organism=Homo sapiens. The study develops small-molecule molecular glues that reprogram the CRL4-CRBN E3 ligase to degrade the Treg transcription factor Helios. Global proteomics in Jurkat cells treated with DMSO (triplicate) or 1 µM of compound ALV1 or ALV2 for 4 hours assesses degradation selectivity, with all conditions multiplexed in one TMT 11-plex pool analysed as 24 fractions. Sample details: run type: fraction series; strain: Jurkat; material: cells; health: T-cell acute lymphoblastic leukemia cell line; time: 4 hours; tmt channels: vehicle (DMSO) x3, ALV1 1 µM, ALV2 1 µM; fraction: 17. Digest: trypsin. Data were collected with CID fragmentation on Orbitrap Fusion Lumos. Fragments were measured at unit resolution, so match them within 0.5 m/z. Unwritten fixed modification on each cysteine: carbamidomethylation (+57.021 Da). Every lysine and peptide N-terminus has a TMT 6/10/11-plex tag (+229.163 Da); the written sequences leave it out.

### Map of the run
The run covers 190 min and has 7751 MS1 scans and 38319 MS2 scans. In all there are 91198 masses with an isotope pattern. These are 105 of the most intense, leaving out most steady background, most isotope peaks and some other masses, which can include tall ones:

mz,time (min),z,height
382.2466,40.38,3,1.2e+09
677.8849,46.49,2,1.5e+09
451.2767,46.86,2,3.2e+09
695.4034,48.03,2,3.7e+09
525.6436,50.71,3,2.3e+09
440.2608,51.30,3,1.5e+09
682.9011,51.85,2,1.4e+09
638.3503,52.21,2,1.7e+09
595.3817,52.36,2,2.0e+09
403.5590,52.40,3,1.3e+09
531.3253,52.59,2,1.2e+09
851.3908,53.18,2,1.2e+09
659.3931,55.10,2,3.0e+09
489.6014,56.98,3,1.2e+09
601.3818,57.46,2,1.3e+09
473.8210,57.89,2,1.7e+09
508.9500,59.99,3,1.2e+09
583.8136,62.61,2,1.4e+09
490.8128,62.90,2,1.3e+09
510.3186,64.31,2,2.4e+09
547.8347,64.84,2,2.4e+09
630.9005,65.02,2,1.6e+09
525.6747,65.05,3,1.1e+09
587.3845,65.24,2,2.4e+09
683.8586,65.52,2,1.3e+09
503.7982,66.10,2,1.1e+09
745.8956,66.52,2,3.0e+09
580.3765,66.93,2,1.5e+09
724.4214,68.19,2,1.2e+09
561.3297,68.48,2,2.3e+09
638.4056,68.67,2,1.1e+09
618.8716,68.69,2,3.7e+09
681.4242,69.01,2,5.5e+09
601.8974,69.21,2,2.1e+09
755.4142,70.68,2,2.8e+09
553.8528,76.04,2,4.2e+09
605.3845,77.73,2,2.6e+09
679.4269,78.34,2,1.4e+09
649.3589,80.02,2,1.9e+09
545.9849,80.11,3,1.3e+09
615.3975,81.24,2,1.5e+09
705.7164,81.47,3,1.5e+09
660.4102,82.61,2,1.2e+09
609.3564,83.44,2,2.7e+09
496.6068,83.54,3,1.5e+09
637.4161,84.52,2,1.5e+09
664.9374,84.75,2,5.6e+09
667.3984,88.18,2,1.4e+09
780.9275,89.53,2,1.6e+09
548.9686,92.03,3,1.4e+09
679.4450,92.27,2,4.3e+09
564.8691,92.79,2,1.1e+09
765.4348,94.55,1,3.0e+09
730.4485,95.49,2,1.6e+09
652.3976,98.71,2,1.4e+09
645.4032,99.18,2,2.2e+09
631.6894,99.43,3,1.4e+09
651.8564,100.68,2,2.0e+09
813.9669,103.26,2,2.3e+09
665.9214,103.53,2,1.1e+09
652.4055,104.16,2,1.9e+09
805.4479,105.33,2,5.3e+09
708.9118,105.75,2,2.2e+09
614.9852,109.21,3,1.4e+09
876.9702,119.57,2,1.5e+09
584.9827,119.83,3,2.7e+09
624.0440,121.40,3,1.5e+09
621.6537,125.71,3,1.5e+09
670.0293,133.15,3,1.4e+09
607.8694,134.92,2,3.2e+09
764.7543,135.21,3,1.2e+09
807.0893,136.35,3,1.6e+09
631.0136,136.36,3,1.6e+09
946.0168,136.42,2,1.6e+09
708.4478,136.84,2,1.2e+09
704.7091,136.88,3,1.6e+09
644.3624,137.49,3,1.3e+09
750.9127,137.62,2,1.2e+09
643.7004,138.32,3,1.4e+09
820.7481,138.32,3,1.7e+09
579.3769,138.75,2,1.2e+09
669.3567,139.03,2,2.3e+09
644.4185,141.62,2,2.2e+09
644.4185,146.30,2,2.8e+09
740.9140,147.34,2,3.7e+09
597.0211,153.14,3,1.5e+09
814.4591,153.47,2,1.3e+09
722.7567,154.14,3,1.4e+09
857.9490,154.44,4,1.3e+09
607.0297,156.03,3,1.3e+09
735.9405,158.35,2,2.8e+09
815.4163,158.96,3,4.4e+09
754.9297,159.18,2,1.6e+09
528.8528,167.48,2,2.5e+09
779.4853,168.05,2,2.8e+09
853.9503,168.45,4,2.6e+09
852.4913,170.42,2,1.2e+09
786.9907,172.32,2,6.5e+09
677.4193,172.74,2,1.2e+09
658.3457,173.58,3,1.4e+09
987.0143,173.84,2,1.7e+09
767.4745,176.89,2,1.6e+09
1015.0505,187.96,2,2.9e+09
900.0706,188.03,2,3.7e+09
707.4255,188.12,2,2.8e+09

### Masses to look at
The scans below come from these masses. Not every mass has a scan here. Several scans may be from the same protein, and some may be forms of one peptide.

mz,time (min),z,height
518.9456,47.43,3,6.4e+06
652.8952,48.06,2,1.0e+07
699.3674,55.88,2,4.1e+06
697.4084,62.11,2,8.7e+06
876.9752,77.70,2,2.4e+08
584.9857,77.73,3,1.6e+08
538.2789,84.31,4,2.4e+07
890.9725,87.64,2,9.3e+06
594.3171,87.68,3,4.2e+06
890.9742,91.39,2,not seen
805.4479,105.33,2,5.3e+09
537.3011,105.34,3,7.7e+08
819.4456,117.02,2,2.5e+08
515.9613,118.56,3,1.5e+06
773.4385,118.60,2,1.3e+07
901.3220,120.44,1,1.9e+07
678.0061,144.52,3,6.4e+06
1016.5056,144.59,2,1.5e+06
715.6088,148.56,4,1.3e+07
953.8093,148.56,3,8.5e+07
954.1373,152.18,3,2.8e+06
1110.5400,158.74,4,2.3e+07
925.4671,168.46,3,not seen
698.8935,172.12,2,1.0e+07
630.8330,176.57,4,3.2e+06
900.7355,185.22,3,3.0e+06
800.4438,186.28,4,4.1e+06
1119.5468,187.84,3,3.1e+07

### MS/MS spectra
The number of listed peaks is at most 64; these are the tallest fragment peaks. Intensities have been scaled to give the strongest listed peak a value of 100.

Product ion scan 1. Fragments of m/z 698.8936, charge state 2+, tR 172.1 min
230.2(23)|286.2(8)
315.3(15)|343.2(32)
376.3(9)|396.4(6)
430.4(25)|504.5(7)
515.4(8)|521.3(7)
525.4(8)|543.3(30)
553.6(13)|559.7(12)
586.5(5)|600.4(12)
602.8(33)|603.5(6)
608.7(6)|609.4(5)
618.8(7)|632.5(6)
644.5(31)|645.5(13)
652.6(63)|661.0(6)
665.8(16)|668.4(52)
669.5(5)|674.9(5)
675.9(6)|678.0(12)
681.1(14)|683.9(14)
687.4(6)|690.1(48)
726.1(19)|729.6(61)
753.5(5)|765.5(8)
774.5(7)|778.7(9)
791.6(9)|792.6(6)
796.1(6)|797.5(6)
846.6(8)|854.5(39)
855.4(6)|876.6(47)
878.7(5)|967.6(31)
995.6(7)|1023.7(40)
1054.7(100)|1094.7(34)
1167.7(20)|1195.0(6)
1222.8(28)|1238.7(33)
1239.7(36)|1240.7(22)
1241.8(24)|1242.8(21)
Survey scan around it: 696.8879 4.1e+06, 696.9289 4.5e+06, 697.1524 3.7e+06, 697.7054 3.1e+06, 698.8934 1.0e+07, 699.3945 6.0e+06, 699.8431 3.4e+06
Peak annotations:
- 521.3: y(4)
- 668.4: y(5) +F
- 797.5: y(6) +E
- 854.5: y(7) +G
- 967.6: y(8) +L
- 1054.7: y(9) +S
- 343.2: b(1) +L
- 430.4: b(2) +S
- 600.4: b(4) +LG
- 729.6: b(5) +E
- 876.6: b(6) +F
- 1023.7: b(7) +F
- 1094.7: b(8) +A
- 1222.8: b(9) +Q
- 286.2: y(2)-NH3
- 525.4: b(3)-H2O
- 315.3: a(1)
- 515.4: a(3)
- 995.6: a(7)
- 690.1: p-H2O²⁺
- 669.5: y(5) 13C
- 855.4: y(7) 13C
Hits:
- LSLGEFFAQR, probability 0.99
Protein: Centrosomal protein of 192 kDa (CEP192, Q8TEP8)

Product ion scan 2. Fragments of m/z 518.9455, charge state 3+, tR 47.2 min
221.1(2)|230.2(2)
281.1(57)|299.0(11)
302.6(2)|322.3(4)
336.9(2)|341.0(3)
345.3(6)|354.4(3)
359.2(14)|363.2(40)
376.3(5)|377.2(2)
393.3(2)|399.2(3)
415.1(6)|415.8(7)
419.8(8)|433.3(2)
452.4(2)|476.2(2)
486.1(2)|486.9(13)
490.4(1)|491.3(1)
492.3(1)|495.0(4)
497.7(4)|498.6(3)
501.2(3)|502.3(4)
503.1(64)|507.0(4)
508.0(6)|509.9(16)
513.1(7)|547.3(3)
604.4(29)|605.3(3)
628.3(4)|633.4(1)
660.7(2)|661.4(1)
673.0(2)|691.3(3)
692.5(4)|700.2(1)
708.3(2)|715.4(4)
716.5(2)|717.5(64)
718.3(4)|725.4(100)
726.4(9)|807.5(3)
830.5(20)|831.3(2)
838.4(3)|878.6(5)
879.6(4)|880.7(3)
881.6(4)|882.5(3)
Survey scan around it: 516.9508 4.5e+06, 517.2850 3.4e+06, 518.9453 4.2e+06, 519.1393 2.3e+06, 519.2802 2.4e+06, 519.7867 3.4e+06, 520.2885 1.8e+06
Peak annotations:
- 399.2: y(3) +HSR
- 628.3: y(5) +ND
- 725.4: y(6) +P
- 363.2: y(6)²⁺
- 838.4: y(7) +L
- 419.8: y(7)²⁺
- 393.3: b(1) +Y
- 490.4: b(2) +P
- 604.4: b(3) +N
- 717.5: b(4) +I
- 359.2: b(4)²⁺
- 830.5: b(5) +L
- 415.8: b(5)²⁺
- 605.3: b(3) 13C
- 718.3: b(4) 13C
- 726.4: y(6) 13C
- 831.3: b(5) 13C
Hits:
- YPNILPNDHSR, probability 0.99
Protein: Receptor-type tyrosine-protein phosphatase epsilon (PTPRE, P23469)

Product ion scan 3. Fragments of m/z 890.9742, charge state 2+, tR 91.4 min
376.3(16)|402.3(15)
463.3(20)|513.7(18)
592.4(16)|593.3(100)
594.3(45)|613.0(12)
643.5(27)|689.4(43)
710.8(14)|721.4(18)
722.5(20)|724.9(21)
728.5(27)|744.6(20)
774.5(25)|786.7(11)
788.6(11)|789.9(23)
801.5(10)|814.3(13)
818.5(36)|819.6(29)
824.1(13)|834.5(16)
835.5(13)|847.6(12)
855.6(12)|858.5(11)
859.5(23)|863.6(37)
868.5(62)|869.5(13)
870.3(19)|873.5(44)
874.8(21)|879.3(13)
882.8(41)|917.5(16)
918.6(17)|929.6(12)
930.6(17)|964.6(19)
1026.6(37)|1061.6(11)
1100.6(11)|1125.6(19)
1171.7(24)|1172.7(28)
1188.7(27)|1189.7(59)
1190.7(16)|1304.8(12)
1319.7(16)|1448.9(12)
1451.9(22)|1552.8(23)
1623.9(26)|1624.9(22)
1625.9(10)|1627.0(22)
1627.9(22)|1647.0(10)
Peak annotations:
- 376.3: y(1) +K
- 463.3: y(2) +S
- 592.4: y(3) +E
- 818.5: y(5) +PE
- 1188.7: y(8) +QLT[Formyl]
- 593.3: b(3) +TFD
- 834.5: b(5) +QL
- 1189.7: b(8) +T[Formyl]PE
- 801.5: y(5)-NH3
- 929.6: y(6)-H2O
- 930.6: y(6)-NH3
- 1172.7: b(8)-NH3
- 721.4: b(4) or y(4)
- 1171.7: b(8)-H2O or y(8)-NH3
- 594.3: b(3) 13C
- 1190.7: b(8) 13C
Hits:
- TFDQLT[Formyl]PEESK, probability 0.90
Protein: Calumenin (CALU, O43852)

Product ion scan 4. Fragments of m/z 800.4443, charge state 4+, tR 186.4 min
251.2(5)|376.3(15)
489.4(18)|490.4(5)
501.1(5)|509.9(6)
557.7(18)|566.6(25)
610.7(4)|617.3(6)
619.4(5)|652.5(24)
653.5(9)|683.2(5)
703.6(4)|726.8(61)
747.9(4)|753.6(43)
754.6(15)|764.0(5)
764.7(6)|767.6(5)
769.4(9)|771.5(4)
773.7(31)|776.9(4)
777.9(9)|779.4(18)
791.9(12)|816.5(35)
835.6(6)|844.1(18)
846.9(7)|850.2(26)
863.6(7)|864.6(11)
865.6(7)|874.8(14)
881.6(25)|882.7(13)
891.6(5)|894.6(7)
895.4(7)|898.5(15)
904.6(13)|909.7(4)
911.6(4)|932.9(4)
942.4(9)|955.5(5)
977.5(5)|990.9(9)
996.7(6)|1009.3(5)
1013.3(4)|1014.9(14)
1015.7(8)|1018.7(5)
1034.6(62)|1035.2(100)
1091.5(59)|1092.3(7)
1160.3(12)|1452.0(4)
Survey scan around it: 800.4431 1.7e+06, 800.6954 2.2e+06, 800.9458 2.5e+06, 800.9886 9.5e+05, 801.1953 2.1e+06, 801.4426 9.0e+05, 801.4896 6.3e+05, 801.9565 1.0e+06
Peak annotations:
- 376.3: y(1) +K
- 489.4: y(2) +L
- 753.6: y(4) +TY
- 881.6: y(5) +Q
- 1018.7: y(6) +H
- 509.9: y(6)²⁺
- 566.6: y(7)²⁺ +L
- 874.8: y(12)²⁺
- 769.4: y(15)³⁺ +SLK
- 894.6: b(6)
- 1452.0: b(9) +SLK
- 726.8: b(9)²⁺
- 911.6: b(12)²⁺ +PCL
- 1034.6: b(14)²⁺ +MD
- 1091.5: b(15)²⁺ +L
- 773.7: b(16)³⁺ +H
- 816.5: b(17)³⁺ +Q
- 904.6: b(19)³⁺ +TY
- 863.6: y(5)-H2O
- 864.6: y(5)-NH3
- 652.5: y(3) or b(4)
- 850.2: y(17)³⁺ or b(18)³⁺
- 490.4: y(2) 13C
- 754.6: y(4) 13C
- 882.7: y(5) 13C
Hits:
- TGYTLESLKPCLMDLHQTYLK, probability 0.99
Protein: Cyclin-A2 (CCNA2, P20248)

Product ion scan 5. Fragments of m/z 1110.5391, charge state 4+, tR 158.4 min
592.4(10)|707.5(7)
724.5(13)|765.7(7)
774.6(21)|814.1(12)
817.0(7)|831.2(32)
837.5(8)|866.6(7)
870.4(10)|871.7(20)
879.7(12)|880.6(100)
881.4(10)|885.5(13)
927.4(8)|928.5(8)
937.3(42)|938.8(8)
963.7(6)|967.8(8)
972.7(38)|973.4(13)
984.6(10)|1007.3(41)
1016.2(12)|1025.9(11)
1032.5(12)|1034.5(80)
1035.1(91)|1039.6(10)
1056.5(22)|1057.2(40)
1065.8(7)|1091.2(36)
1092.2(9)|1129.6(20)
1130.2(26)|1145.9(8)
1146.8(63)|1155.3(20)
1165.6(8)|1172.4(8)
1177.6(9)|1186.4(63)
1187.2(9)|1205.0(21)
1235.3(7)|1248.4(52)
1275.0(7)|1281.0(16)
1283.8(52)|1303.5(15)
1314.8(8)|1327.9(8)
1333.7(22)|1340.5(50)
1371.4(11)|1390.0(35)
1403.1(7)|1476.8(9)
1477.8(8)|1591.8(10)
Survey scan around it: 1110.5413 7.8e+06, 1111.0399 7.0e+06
Peak annotations:
- 592.4: y(3) +SEK
- 707.5: y(4) +D
- 870.4: y(5) +Y
- 1007.3: y(6) +H
- 1165.6: y(8) +AS
- 814.1: y(12)²⁺
- 871.7: y(13)²⁺ +D
- 1034.5: y(16)²⁺ +PND
- 1155.3: y(18)²⁺ +QL
- 1205.0: y(19)²⁺ +V
- 1248.4: y(20)²⁺ +S
- 1283.8: y(21)²⁺ +A
- 1340.5: y(22)²⁺ +I
- 1390.0: y(23)²⁺ +V
- 1172.4: y(29)³⁺
- 1333.7: y(34)³⁺
- 1371.4: y(35)³⁺ +L
- 831.2: b(13)²⁺
- 973.4: b(16)²⁺ +VIA
- 1130.2: b(19)²⁺ +SVQ
- 1186.4: b(20)²⁺ +L
- 938.8: b(24)³⁺
- 1057.2: b(18)-H2O²⁺
- 1091.2: y(27)³⁺ or y(17)²⁺
Hits:
- VLGTHTSDEQNHLVIASVQLPNDDAQFDASHYDSEK, probability 0.90
Protein: Histone-binding protein RBBP4 (RBBP4, Q09028)

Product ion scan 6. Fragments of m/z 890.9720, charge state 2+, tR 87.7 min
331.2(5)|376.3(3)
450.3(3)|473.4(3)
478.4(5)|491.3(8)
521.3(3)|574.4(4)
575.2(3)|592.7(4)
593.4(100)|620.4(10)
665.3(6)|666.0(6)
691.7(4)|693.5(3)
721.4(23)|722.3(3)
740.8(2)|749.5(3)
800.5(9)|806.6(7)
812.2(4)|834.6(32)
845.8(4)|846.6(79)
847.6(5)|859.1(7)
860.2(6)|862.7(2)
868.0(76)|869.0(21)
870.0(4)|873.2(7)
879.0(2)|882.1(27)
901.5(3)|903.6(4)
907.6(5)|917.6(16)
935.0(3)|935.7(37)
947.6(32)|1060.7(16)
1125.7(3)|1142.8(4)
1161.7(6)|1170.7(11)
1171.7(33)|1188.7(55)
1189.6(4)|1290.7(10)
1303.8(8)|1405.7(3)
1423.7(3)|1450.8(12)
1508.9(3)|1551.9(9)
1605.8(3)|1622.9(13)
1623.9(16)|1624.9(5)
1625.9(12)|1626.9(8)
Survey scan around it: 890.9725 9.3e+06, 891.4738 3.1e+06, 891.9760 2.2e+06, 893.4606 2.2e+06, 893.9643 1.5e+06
Same precursor as scan 3, but 4 min earlier. A modification may sit on another residue here, which would move the fragments between the two sites. Recurring here: that scan's b(3), b(5), y(1) and y(8).
Peak annotations:
- 376.3: y(1) +K
- 491.3: y(2) +S[Formyl]
- 620.4: y(3) +E
- 749.5: y(4) +E
- 846.6: y(5) +P
- 947.6: y(6) +T
- 1060.7: y(7) +L
- 1188.7: y(8) +Q
- 1303.8: y(9) +D
- 1450.8: y(10) +F
- 331.2: b(1) +T
- 478.4: b(2) +F
- 593.4: b(3) +D
- 721.4: b(4) +Q
- 834.6: b(5) +L
- 935.7: b(6) +T
- 1161.7: b(8) +PE
- 1290.7: b(9) +E
- 1405.7: b(10) +S[Formyl]
- 473.4: y(2)-H2O
- 1170.7: y(8)-H2O
- 1171.7: y(8)-NH3
- 917.6: b(6)-H2O
- 450.3: a(2)
- 693.5: a(4)
- 806.6: a(5)
- 907.6: a(6)
- 882.1: p-H2O²⁺
- 722.3: b(4) 13C
- 847.6: y(5) 13C
- 1189.6: y(8) 13C
Hits:
- TFDQLTPEES[Formyl]K, probability 0.90
Protein: Calumenin (CALU, O43852)

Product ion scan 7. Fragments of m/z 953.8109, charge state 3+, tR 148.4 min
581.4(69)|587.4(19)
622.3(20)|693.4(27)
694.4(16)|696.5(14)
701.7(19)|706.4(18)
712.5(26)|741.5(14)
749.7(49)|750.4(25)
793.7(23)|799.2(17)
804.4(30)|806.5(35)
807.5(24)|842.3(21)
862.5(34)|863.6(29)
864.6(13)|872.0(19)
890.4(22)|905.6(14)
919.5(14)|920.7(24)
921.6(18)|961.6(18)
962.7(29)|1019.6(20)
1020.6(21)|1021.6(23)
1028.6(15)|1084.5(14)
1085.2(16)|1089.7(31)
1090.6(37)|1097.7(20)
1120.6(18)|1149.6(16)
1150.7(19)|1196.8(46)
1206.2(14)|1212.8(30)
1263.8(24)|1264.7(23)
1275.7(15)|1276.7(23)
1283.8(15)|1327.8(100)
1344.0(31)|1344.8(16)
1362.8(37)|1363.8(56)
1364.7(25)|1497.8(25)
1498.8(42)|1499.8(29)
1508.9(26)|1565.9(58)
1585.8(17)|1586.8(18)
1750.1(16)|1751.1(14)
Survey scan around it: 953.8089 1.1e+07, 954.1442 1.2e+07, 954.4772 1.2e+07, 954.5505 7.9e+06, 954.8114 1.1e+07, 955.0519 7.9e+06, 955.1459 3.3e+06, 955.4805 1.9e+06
Peak annotations:
- 622.3: y(6)
- 693.4: y(7) +A
- 806.5: y(8) +L
- 919.5: y(9) +I
- 1020.6: y(10) +T
- 1149.6: y(11) +E
- 1263.8: y(12) +N
- 1497.8: y(14) +PH
- 749.7: y(14)²⁺
- 587.4: b(3) +DEI
- 862.5: b(5) +FQ
- 961.6: b(6) +V
- 1089.7: b(7) +Q
- 1275.7: b(8) +W
- 1362.8: b(9) +S
- 799.2: b(11)²⁺ +PH
- 920.7: b(13)²⁺ +NE
- 1084.5: b(16)²⁺ +TIL
- 1276.7: b(21)-H2O²⁺
- 694.4: y(7) 13C
- 1264.7: y(12) 13C
Hits:
- DEIFQVQWSPHNETILASSGTDR, probability 0.99
Protein: Histone-binding protein RBBP4 (RBBP4, Q09028)

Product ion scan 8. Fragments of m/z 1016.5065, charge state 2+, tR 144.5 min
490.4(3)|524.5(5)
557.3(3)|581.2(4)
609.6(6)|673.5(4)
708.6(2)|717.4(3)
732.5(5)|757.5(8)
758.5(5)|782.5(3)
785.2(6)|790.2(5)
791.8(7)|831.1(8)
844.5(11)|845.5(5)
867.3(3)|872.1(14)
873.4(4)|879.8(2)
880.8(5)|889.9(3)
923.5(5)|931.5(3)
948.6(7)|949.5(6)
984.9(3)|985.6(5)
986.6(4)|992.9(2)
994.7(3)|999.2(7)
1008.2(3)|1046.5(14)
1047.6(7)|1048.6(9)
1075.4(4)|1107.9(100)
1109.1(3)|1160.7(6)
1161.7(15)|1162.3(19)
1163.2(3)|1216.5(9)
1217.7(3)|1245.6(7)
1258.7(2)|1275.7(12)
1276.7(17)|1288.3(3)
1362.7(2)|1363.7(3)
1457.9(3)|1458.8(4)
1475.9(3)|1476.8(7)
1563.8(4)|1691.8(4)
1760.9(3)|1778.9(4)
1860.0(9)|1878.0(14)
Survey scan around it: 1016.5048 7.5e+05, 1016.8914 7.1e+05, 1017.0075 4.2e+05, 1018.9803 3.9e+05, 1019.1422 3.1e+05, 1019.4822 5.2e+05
Peak annotations:
- 557.3: y(5)
- 757.5: y(7) +SL
- 985.6: y(9) +LD
- 732.5: b(5)
- 948.6: b(7) +SE
- 1047.6: b(8) +V
- 1160.7: b(9) +L
- 1275.7: b(10) +D
- 1362.7: b(11) +S
- 1475.9: b(12) +L
- 931.5: b(7)-NH3
- 1258.7: b(10)-NH3
- 1457.9: b(12)-H2O
- 1458.8: b(12)-NH3
- 1760.9: b(15)-NH3
- 1860.0: b(16)-NH3
- 758.5: y(7) 13C
- 986.6: y(9) 13C
Hits:
- ENSTASEVLDSLSQSVH, probability 0.90
Protein: Ubiquitin carboxyl-terminal hydrolase 19 (USP19, O94966)

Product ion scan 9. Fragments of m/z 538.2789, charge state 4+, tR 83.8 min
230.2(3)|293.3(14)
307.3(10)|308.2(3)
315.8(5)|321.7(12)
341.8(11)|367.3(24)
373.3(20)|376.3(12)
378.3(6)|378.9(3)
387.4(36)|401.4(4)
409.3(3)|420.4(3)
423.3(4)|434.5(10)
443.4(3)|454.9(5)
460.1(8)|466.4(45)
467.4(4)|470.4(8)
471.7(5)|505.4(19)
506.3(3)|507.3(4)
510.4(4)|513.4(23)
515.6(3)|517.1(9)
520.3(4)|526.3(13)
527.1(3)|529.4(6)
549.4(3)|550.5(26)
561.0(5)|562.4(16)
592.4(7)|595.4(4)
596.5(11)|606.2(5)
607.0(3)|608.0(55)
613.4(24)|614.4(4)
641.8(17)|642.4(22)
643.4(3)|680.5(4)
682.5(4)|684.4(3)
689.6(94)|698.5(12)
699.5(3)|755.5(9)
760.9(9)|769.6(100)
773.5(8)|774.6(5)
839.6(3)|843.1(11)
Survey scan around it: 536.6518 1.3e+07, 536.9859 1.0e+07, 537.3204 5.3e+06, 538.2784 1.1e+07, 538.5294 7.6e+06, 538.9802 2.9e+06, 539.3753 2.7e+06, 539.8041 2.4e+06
Peak annotations:
- 376.3: y(1) +K
- 505.4: y(2) +E
- 642.4: y(3) +H
- 321.7: y(3)²⁺
- 755.5: y(4) +L
- 470.4: y(6)²⁺ +AI
- 550.5: y(7)²⁺ +C
- 608.0: y(8)²⁺ +D
- 689.6: y(9)²⁺ +Y
- 769.6: y(10)²⁺ +C
- 513.4: y(10)³⁺
- 843.1: y(11)²⁺ +F
- 562.4: y(11)³⁺
- 367.3: b(1) +H
- 466.4: b(2) +V
- 613.4: b(3) +F
- 307.3: b(3)²⁺
- 773.5: b(4) +C
- 387.4: b(4)²⁺
- 526.3: b(6)²⁺ +YD
- 641.8: b(8)²⁺ +CA
- 698.5: b(9)²⁺ +I
- 460.1: y(9)³⁺ or b(5)-H2O²⁺
- 467.4: b(2) 13C
- 506.3: y(2) 13C
- 614.4: b(3) 13C
- 643.4: y(3) 13C
- 774.6: b(4) 13C
Hits:
- HVFCYDCAILHEK, probability 0.99
Protein: E3 ubiquitin-protein ligase Hakai (CBLL1, Q75N03)

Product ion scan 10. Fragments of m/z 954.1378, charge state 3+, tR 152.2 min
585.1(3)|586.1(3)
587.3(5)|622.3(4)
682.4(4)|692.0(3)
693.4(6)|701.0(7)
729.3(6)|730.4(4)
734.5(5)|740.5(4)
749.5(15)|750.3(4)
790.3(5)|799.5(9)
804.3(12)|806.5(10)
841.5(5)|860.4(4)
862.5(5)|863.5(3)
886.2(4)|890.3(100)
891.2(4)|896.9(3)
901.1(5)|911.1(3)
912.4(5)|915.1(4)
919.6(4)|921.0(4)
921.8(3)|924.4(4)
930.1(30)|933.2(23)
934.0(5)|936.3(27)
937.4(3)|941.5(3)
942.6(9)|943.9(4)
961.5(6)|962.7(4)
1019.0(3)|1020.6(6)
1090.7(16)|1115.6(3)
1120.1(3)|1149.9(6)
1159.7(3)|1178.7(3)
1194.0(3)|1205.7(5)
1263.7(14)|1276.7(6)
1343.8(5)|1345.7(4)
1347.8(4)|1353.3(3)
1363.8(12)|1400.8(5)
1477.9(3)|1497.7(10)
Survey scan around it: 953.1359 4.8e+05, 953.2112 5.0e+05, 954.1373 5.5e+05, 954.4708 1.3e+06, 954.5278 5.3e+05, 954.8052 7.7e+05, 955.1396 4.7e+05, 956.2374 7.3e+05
Relative to scan 7, this peptide measures about 0.98 Da heavier. Shared peaks include scan 7's y(6), y(7), y(8), y(9), y(10), y(12), y(14) and y(14)²⁺.
Peak annotations:
- 622.3: y(6)
- 693.4: y(7) +A
- 806.5: y(8) +L
- 919.6: y(9) +I
- 1020.6: y(10) +T
- 1263.7: y(12) +NE
- 1400.8: y(13) +H
- 701.0: y(13)²⁺
- 1497.7: y(14) +P
- 749.5: y(14)²⁺
- 587.3: b(3) +DEI
- 734.5: b(4) +F
- 862.5: b(5) +Q
- 961.5: b(6) +V
- 1090.7: b(7) +Q[Deamidated]
- 1276.7: b(8) +W
- 1363.8: b(9) +S
- 799.5: b(11)²⁺ +PH
- 921.0: b(13)²⁺ +NE
- 1120.1: b(17)²⁺
- 1343.8: b(22)²⁺
- 1345.7: b(9)-H2O
- 863.5: b(5) 13C
- 962.7: b(6) 13C
Hits:
- DEIFQVQ[Deamidated]WSPHNETILASSGTDR, probability 0.85
- DEIFQ[Deamidated]VQWSPHNETILASSGTDR, probability 0.10
Localization is not certain.
Protein: Histone-binding protein RBBP4 (RBBP4, Q09028)

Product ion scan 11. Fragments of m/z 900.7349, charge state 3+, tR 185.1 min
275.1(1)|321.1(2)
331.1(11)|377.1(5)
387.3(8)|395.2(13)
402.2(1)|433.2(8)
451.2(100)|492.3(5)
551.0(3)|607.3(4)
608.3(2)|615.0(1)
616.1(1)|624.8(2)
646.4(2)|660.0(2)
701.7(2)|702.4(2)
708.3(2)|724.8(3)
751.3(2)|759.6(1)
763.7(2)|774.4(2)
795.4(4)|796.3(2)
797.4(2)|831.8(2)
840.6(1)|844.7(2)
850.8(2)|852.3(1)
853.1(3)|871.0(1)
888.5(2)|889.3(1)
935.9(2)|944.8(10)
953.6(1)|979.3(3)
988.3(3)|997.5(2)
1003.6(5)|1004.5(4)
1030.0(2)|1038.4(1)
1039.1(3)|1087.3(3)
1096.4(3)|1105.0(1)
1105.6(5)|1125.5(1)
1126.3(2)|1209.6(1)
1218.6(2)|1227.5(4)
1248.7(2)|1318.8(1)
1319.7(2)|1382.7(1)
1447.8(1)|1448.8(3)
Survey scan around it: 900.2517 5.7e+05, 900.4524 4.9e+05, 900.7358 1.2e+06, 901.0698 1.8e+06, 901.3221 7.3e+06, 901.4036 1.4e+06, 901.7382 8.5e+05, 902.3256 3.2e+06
Peak annotations:
- 395.2: y(4)
- 492.3: y(5) +P
- 607.3: y(6) +D
- 795.4: y(8) +ST
- 997.5: y(10) +TT
- 1125.5: y(11) +Q
- 646.4: b(4)
- 774.4: b(5) +Q
- 1003.6: b(7) +ND
- 377.1: y(4)-H2O
- 944.8: b(15)-H2O²⁺ or b(15)-NH3²⁺
- 608.3: y(6) 13C
- 796.3: y(8) 13C
- 1004.5: b(7) 13C
Hits:
- GDPFQNDPFAEQQTTSTDPFGGD, probability 0.99
Protein: Epidermal growth factor receptor substrate 15-like 1 (EPS15L1, Q9UBC2)

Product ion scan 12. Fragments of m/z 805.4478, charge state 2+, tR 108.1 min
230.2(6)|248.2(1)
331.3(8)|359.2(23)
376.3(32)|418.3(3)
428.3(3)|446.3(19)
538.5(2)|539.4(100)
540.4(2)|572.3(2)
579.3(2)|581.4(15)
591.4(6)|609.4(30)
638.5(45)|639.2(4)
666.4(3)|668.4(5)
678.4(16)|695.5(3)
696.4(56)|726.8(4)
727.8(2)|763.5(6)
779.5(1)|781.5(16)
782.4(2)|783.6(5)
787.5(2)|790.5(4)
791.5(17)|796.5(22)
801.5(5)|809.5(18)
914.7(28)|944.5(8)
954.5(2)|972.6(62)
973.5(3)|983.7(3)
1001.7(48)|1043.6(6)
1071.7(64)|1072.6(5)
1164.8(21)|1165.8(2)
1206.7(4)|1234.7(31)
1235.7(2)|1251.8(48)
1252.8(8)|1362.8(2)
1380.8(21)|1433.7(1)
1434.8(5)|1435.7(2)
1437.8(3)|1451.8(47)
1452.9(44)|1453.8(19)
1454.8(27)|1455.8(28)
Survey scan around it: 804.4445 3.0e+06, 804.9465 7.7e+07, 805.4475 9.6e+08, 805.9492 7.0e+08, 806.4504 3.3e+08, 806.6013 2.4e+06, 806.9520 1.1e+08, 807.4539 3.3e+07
Peak annotations:
- 376.3: y(1) +K
- 539.4: y(2) +Y
- 638.5: y(3) +V
- 801.5: y(4) +Y
- 914.7: y(5) +I
- 1001.7: y(6) +S
- 1164.8: y(7) +Y
- 1251.8: y(8) +S
- 359.2: b(1) +E
- 446.3: b(2) +S
- 609.4: b(3) +Y
- 696.4: b(4) +S
- 809.5: b(5) +I
- 972.6: b(6) +Y
- 1071.7: b(7) +V
- 1234.7: b(8) +Y
- 783.6: y(4)-H2O
- 983.7: y(6)-H2O
- 428.3: b(2)-H2O
- 591.4: b(3)-H2O
- 678.4: b(4)-H2O
- 791.5: b(5)-H2O
- 954.5: b(6)-H2O
- 331.3: a(1)
- 418.3: a(2)
- 581.4: a(3)
- 668.4: a(4)
- 781.5: a(5)
- 944.5: a(6)
- 1043.6: a(7)
- 1206.7: a(8)
- 796.5: p-H2O²⁺
- 540.4: y(2) 13C
- 973.5: b(6) 13C
- 1072.6: b(7) 13C
- 1165.8: y(7) 13C
- 1235.7: b(8) 13C
- 1252.8: y(8) 13C
Hits:
- ESYSIYVYK, probability 0.99
Protein: Histone H2B type 1-J (H2BC11, P06899) (or a close relative)

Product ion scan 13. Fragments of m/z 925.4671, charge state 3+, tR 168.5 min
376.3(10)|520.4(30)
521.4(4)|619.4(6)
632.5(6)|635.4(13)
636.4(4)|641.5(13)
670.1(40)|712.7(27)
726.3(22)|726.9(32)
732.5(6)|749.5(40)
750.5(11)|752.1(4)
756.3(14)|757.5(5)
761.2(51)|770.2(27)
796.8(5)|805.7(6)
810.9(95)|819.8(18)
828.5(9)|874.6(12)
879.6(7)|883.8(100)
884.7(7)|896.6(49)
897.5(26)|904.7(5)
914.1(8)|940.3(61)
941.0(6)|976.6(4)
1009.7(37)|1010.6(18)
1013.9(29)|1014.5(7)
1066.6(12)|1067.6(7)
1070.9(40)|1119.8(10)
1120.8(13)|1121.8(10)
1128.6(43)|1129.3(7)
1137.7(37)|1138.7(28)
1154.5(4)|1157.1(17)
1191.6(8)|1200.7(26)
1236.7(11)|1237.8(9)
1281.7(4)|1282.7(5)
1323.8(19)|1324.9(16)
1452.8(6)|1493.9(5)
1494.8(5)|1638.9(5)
Peak annotations:
- 376.3: y(1) +K
- 520.4: y(3) +GS
- 635.4: y(4) +D
- 749.5: y(5) +N
- 896.6: y(6) +F
- 1009.7: y(7) +L
- 1137.7: y(8) +Q
- 1236.7: y(9) +V
- 1323.8: y(10) +S
- 1493.9: y(12) +GL
- 619.4: b(3) +EME
- 756.3: b(4) +H
- 1066.6: b(6) +YF
- 1281.7: b(8) +SQ
- 641.5: b(8)²⁺
- 670.1: b(9)²⁺ +G
- 726.3: b(10)²⁺ +L
- 770.2: b(11)²⁺ +S
- 819.8: b(12)²⁺ +V
- 883.8: b(13)²⁺ +Q
- 940.3: b(14)²⁺ +L
- 1013.9: b(15)²⁺ +F
- 1070.9: b(16)²⁺ +N
- 732.5: y(5)-NH3
- 879.6: y(6)-NH3
- 1120.8: y(8)-NH3
- 761.2: b(11)-H2O²⁺
- 874.6: b(13)-H2O²⁺
- 521.4: y(3) 13C
- 636.4: y(4) 13C
- 750.5: y(5) 13C
- 757.5: b(4) 13C
- 897.5: y(6) 13C
- 1010.6: y(7) 13C
- 1067.6: b(6) 13C
- 1121.8: y(8)-NH3 13C
- 1138.7: y(8) 13C
- 1237.8: y(9) 13C
- 1324.9: y(10) 13C
- 1494.8: y(12) 13C
Hits:
- EMEHYFSQGLSVQLFNDGSK, probability 0.99
Protein: Phosphoacetylglucosamine mutase (PGM3, O95394)

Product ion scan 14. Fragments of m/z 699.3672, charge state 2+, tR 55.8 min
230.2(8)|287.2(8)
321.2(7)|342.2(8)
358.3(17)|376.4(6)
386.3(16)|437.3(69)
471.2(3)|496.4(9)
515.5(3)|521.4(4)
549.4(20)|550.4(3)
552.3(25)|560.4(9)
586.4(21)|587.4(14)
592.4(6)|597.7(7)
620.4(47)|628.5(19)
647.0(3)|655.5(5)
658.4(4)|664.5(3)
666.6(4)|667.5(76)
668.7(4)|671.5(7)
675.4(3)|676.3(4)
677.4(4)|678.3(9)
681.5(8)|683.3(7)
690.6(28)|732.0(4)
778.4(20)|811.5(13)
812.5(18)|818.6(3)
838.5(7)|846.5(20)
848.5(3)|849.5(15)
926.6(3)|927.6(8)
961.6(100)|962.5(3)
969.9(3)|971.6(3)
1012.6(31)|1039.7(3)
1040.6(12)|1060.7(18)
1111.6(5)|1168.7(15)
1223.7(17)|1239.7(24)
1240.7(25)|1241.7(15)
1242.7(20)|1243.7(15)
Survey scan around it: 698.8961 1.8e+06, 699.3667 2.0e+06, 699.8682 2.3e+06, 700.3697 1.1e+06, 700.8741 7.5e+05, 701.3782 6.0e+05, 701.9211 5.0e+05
Peak annotations:
- 437.3: y(3) +VYR
- 552.3: y(4) +D
- 681.5: y(5) +E
- 778.4: y(6) +P
- 849.5: y(7) +A
- 1012.6: y(8) +Y
- 1111.6: y(9) +V
- 287.2: b(1) +G
- 386.3: b(2) +V
- 549.4: b(3) +Y
- 620.4: b(4) +A
- 846.5: b(6) +PE
- 961.6: b(7) +D
- 1060.7: b(8) +V
- 1223.7: b(9) +Y
- 321.2: y(2)-NH3
- 358.3: a(2)
- 521.4: a(3)
- 592.4: a(4)
- 818.6: a(6)
- 690.6: p-H2O²⁺
- 550.4: b(3) 13C
- 962.5: b(7) 13C
Hits:
- GVYAPEDVYR, probability 0.99
Protein: Centrosomal protein of 192 kDa (CEP192, Q8TEP8)

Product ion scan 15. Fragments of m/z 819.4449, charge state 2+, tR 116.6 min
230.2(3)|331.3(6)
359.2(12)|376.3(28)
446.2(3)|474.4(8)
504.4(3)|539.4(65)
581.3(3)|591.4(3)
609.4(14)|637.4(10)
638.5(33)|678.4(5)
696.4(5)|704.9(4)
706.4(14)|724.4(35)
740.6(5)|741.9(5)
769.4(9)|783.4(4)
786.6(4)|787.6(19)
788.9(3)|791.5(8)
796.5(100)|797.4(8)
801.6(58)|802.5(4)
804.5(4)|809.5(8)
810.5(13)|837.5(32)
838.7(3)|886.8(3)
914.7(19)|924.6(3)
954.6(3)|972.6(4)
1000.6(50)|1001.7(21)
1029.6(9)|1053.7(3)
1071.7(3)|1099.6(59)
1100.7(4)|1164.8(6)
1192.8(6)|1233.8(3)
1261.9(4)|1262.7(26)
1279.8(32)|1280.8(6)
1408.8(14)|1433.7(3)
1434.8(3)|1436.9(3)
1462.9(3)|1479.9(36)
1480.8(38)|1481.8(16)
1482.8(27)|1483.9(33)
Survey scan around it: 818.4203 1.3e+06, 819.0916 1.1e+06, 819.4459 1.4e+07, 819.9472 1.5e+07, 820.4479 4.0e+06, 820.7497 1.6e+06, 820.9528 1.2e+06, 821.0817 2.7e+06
Compared with scan 12, this peptide measures about 27.99 Da heavier. Shared peaks include that scan's b(1), b(2), b(3), y(1), y(2), y(3), y(4) and y(5). Shifted by that mass: that scan's b(4) to 724.4, b(5) to 837.5, b(6) to 1000.6, b(7) to 1099.6, b(8) to 1262.7.
Peak annotations:
- 376.3: y(1) +K
- 539.4: y(2) +Y
- 638.5: y(3) +V
- 801.6: y(4) +Y
- 914.7: y(5) +I
- 1029.6: y(6) +S[Formyl]
- 1192.8: y(7) +Y
- 1279.8: y(8) +S
- 359.2: b(1) +E
- 446.2: b(2) +S
- 609.4: b(3) +Y
- 724.4: b(4) +S[Formyl]
- 837.5: b(5) +I
- 1000.6: b(6) +Y
- 1099.6: b(7) +V
- 1262.7: b(8) +Y
- 1261.9: y(8)-H2O
- 591.4: b(3)-H2O
- 706.4: b(4)-H2O
- 331.3: a(1)
- 581.3: a(3)
- 696.4: a(4)
- 809.5: a(5)
- 972.6: a(6)
- 1071.7: a(7)
- 810.5: p-H2O²⁺
- 802.5: y(4) 13C
- 838.7: b(5) 13C
- 1001.7: b(6) 13C
- 1100.7: b(7) 13C
- 1280.8: y(8) 13C
Hits:
- ESYS[Formyl]IYVYK, probability 0.75
- ES[Formyl]YSIYVYK, probability 0.10
Localization is not certain.
Protein: Histone H2B type 1-J (H2BC11, P06899) (or a close relative)

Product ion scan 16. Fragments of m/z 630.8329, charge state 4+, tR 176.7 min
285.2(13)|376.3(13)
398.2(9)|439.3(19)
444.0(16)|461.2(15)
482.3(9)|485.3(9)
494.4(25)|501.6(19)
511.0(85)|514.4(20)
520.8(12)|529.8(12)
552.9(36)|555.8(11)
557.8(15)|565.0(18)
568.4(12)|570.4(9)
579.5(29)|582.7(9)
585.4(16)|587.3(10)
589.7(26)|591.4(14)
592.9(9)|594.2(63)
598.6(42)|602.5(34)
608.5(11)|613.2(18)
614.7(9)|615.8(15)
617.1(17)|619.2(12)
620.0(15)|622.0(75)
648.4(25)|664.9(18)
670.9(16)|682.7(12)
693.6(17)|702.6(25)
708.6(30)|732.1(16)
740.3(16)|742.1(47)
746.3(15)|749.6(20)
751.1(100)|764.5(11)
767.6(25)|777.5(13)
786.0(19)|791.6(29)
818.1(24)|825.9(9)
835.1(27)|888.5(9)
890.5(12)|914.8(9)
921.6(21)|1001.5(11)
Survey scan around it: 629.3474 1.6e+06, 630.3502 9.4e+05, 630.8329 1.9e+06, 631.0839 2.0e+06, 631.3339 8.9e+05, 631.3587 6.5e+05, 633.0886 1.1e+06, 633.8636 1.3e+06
Peak annotations:
- 285.2: y(2) +HE
- 398.2: y(3) +L
- 648.4: y(5) +HL
- 921.6: y(7) +SW
- 682.7: y(11)²⁺
- 732.1: y(12)²⁺ +V
- 767.6: y(13)²⁺ +A
- 818.1: y(14)²⁺ +T
- 591.4: b(3) +TIF
- 749.6: b(5) +TG
- 444.0: b(6)²⁺ +H
- 529.8: b(8)²⁺ +TA
- 579.5: b(9)²⁺ +V
- 693.6: b(11)²⁺ +VE
- 751.1: b(12)²⁺ +D
- 708.6: b(17)³⁺
- 742.1: b(12)-H2O²⁺
- 511.0: y(8)²⁺ or y(4)
Hits:
- TIFTGHTAVVEDVSWHLLHE, probability 0.99
Protein: Histone-binding protein RBBP4 (RBBP4, Q09028)

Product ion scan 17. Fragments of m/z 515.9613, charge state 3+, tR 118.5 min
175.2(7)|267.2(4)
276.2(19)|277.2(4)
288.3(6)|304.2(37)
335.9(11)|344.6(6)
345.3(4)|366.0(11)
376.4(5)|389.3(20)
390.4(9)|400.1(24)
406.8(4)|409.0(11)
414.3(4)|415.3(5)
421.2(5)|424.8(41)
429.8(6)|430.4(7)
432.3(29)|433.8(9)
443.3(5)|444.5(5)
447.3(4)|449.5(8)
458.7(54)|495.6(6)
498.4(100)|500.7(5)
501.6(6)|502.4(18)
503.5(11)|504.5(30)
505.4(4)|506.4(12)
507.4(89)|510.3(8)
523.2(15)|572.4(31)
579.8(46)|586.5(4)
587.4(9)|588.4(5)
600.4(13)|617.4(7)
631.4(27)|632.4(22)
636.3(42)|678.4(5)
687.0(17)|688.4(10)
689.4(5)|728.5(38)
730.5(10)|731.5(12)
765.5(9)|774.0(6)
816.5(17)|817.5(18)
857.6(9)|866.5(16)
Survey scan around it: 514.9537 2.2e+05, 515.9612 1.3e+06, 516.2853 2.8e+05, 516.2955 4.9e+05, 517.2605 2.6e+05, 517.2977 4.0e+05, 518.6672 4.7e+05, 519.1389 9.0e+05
Peak annotations:
- 175.2: y(1) +R
- 276.2: y(2) +T
- 389.3: y(3) +L
- 502.4: y(4) +L
- 631.4: y(5) +E
- 730.5: y(6) +V
- 366.0: y(6)²⁺
- 429.8: y(7)²⁺ +Q
- 587.4: b(3) +EDL
- 688.4: b(4) +T
- 816.5: b(5) +Q
- 409.0: b(5)²⁺
- 458.7: b(6)²⁺ +V
- 579.8: b(8)²⁺ +EL
- 636.3: b(9)²⁺ +L
- 689.4: b(4) 13C
Hits:
- EDLTQVELLTR, probability 0.90
Protein: Centrosomal protein of 192 kDa (CEP192, Q8TEP8)

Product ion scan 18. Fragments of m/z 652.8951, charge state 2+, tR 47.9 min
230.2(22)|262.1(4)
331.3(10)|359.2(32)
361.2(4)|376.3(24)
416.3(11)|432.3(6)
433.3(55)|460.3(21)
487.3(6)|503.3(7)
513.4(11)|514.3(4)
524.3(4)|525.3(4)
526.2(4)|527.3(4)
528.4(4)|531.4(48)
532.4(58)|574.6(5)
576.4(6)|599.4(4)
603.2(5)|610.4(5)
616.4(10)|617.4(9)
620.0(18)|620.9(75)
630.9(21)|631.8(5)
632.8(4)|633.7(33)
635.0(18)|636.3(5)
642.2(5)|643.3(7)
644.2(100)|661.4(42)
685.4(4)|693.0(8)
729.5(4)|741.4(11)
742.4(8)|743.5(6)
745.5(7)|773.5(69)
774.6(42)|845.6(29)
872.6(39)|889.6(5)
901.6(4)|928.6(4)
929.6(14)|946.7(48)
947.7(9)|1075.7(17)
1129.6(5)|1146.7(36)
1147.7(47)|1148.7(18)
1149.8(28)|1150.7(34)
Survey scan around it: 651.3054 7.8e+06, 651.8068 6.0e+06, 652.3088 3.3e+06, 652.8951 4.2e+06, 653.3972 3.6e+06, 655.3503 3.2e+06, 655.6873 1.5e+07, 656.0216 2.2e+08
Peak annotations:
- 376.3: y(1) +K
- 433.3: y(2) +G
- 532.4: y(3) +V
- 661.4: y(4) +E
- 774.6: y(5) +I
- 845.6: y(6) +A
- 946.7: y(7) +T
- 359.2: b(1) +E
- 460.3: b(2) +T
- 531.4: b(3) +A
- 773.5: b(5) +IE
- 872.6: b(6) +V
- 416.3: y(2)-NH3
- 928.6: y(7)-H2O
- 513.4: b(3)-H2O
- 331.3: a(1)
- 432.3: a(2)
- 503.3: a(3)
- 745.5: a(5)
- 901.6: a(7)
- 929.6: b(7) or y(7)-NH3
- 644.2: p-H2O²⁺
- 514.3: b(3)-H2O 13C
- 947.7: y(7) 13C
Hits:
- ETAIEVGK, probability 0.99
Protein: Centrosomal protein POC5 (POC5, Q8NA72)

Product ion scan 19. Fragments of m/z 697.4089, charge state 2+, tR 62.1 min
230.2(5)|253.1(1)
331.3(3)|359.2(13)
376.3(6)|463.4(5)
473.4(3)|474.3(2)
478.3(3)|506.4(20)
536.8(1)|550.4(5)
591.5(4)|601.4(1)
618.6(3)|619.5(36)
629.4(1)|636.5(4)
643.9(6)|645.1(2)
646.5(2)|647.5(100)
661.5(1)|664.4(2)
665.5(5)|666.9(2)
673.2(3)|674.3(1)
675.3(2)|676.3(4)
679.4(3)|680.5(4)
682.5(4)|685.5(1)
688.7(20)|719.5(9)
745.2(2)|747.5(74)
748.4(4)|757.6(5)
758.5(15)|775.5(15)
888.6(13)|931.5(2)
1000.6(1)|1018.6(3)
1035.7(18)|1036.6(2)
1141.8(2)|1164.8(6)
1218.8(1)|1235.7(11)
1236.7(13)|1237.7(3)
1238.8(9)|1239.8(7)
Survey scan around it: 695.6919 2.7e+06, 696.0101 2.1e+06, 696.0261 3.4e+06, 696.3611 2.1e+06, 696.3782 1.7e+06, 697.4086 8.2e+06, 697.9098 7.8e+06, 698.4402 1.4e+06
Peak annotations:
- 376.3: y(1) +K
- 463.4: y(2) +S
- 550.4: y(3) +S
- 647.5: y(4) +P
- 775.5: y(5) +Q
- 888.6: y(6) +L
- 1035.7: y(7) +F
- 359.2: b(1) +E
- 506.4: b(2) +F
- 619.5: b(3) +L
- 747.5: b(4) +Q
- 931.5: b(6) +PS
- 629.4: y(4)-H2O
- 757.6: y(5)-H2O
- 758.5: y(5)-NH3
- 601.4: b(3)-H2O
- 1000.6: b(7)-H2O
- 331.3: a(1)
- 478.3: a(2)
- 591.5: a(3)
- 719.5: a(4)
- 688.7: p-H2O²⁺
- 748.4: b(4) 13C
- 1036.6: y(7) 13C
Hits:
- EFLQPSSK, probability 0.99
Protein: Centrosomal protein of 192 kDa (CEP192, Q8TEP8)

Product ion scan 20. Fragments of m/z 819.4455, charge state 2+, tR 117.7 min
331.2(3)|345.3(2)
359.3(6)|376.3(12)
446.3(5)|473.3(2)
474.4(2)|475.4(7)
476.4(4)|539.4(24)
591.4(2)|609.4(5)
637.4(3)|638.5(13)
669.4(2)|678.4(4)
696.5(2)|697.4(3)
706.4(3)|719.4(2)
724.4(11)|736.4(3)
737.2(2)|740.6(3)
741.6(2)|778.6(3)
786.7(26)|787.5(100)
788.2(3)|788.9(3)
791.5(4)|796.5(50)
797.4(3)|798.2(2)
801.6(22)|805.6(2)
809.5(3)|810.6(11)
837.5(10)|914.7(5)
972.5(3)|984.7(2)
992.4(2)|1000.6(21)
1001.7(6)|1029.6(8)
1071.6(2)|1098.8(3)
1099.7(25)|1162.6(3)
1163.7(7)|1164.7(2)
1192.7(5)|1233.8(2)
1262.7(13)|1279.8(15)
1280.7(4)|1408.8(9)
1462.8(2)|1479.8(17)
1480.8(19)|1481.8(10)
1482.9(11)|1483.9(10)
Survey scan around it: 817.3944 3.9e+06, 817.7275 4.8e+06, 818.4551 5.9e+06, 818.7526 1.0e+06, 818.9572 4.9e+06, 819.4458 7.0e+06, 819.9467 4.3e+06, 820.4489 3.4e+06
Peak annotations: none made
Hits: no peptide assigned

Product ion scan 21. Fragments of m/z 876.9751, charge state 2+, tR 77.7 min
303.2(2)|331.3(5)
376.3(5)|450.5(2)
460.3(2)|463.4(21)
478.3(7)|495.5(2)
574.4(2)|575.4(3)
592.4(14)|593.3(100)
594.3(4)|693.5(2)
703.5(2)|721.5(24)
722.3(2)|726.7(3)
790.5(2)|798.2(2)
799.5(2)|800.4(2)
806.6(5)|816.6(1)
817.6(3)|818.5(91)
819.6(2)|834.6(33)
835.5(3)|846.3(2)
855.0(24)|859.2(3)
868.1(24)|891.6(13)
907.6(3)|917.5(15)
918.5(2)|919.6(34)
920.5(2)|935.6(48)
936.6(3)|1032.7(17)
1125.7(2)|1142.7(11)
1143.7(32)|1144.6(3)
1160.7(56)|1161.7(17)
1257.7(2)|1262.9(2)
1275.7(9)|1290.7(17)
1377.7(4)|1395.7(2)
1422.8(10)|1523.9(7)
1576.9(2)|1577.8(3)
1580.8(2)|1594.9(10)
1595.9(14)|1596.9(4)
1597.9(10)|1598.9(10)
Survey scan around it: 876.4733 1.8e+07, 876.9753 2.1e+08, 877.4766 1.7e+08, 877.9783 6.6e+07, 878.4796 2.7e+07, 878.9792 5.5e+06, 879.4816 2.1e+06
Against scan 6, the neutral mass is about 27.99 Da lighter. The peaks in common include scan 6's b(1), b(2), b(3), b(5), b(6), b(8), b(9) and y(1). Moved by the same mass: that scan's b(10) to 1377.7, y(2) to 463.4, y(3) to 592.4, y(5) to 818.5, y(6) to 919.6.
Peak annotations:
- 376.3: y(1) +K
- 463.4: y(2) +S
- 592.4: y(3) +E
- 818.5: y(5) +PE
- 919.6: y(6) +T
- 1160.7: y(8) +QL
- 1275.7: y(9) +D
- 1422.8: y(10) +F
- 331.3: b(1) +T
- 478.3: b(2) +F
- 593.3: b(3) +D
- 834.6: b(5) +QL
- 935.6: b(6) +T
- 1161.7: b(8) +PE
- 1290.7: b(9) +E
- 1377.7: b(10) +S
- 574.4: y(3)-H2O
- 1142.7: y(8)-H2O
- 1257.7: y(9)-H2O
- 460.3: b(2)-H2O
- 817.6: b(5)-NH3
- 917.5: b(6)-H2O
- 693.5: a(4)
- 806.6: a(5)
- 907.6: a(6)
- 721.5: y(4) or b(4)
- 1032.7: y(7) or b(7)
- 1143.7: b(8)-H2O or y(8)-NH3
- 868.1: p-H2O²⁺
- 594.3: b(3) 13C
- 819.6: y(5) 13C
- 835.5: b(5) 13C
- 920.5: y(6) 13C
- 936.6: b(6) 13C
Hits:
- TFDQLTPEESK, probability 0.99
Protein: Calumenin (CALU, O43852)

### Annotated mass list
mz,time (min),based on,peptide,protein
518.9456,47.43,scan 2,YPNILPNDHSR,PTPRE
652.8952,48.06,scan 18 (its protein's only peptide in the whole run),ETAIEVGK,POC5 (rests on one peptide)
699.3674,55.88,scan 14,GVYAPEDVYR,CEP192
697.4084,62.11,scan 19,EFLQPSSK,CEP192
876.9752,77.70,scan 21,TFDQLTPEESK,CALU
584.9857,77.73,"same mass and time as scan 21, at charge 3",TFDQLTPEESK,CALU
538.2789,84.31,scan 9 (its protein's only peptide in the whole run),HVFCYDCAILHEK,CBLL1 (rests on one peptide)
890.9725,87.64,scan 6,TFDQLTPEES[Formyl]K,CALU
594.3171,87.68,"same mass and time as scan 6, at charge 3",TFDQLTPEES[Formyl]K,CALU
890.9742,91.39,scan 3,TFDQLT[Formyl]PEESK,CALU
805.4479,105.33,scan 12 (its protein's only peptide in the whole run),ESYSIYVYK,H2BC11 (or a close relative) (rests on one peptide)
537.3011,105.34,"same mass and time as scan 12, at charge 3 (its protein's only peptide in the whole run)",ESYSIYVYK,H2BC11 (or a close relative) (rests on one peptide)
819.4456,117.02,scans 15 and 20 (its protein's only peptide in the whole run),ESYS[Formyl]IYVYK (site uncertain),H2BC11 (or a close relative) (rests on one peptide)
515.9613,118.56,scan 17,EDLTQVELLTR,CEP192
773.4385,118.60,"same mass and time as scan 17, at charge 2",EDLTQVELLTR,CEP192
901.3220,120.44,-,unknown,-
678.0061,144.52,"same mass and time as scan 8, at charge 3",ENSTASEVLDSLSQSVH,USP19
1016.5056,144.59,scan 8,ENSTASEVLDSLSQSVH,USP19
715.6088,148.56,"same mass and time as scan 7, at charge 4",DEIFQVQWSPHNETILASSGTDR,RBBP4
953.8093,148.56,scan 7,DEIFQVQWSPHNETILASSGTDR,RBBP4
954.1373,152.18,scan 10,DEIFQVQ[Deamidated]WSPHNETILASSGTDR (site uncertain),RBBP4
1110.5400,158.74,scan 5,VLGTHTSDEQNHLVIASVQLPNDDAQFDASHYDSEK,RBBP4
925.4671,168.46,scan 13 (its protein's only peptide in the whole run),EMEHYFSQGLSVQLFNDGSK,PGM3 (rests on one peptide)
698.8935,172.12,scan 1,LSLGEFFAQR,CEP192
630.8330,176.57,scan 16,TIFTGHTAVVEDVSWHLLHE,RBBP4
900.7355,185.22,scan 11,GDPFQNDPFAEQQTTSTDPFGGD,EPS15L1
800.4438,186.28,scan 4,TGYTLESLKPCLMDLHQTYLK,CCNA2
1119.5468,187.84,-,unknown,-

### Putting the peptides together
- Scans 1, 14, 17 and 19: 4 peptides of Centrosomal protein of 192 kDa (CEP192, Q8TEP8). These scans cover residues 579-588, 2071-2078, 2230-2240 and 2438-2447 of its 2537 residues.
- Scans 5, 7, 10 and 16: 3 peptides of Histone-binding protein RBBP4 (RBBP4, Q09028). These scans cover residues 67-102, 221-240 and 318-340 of its 425 residues.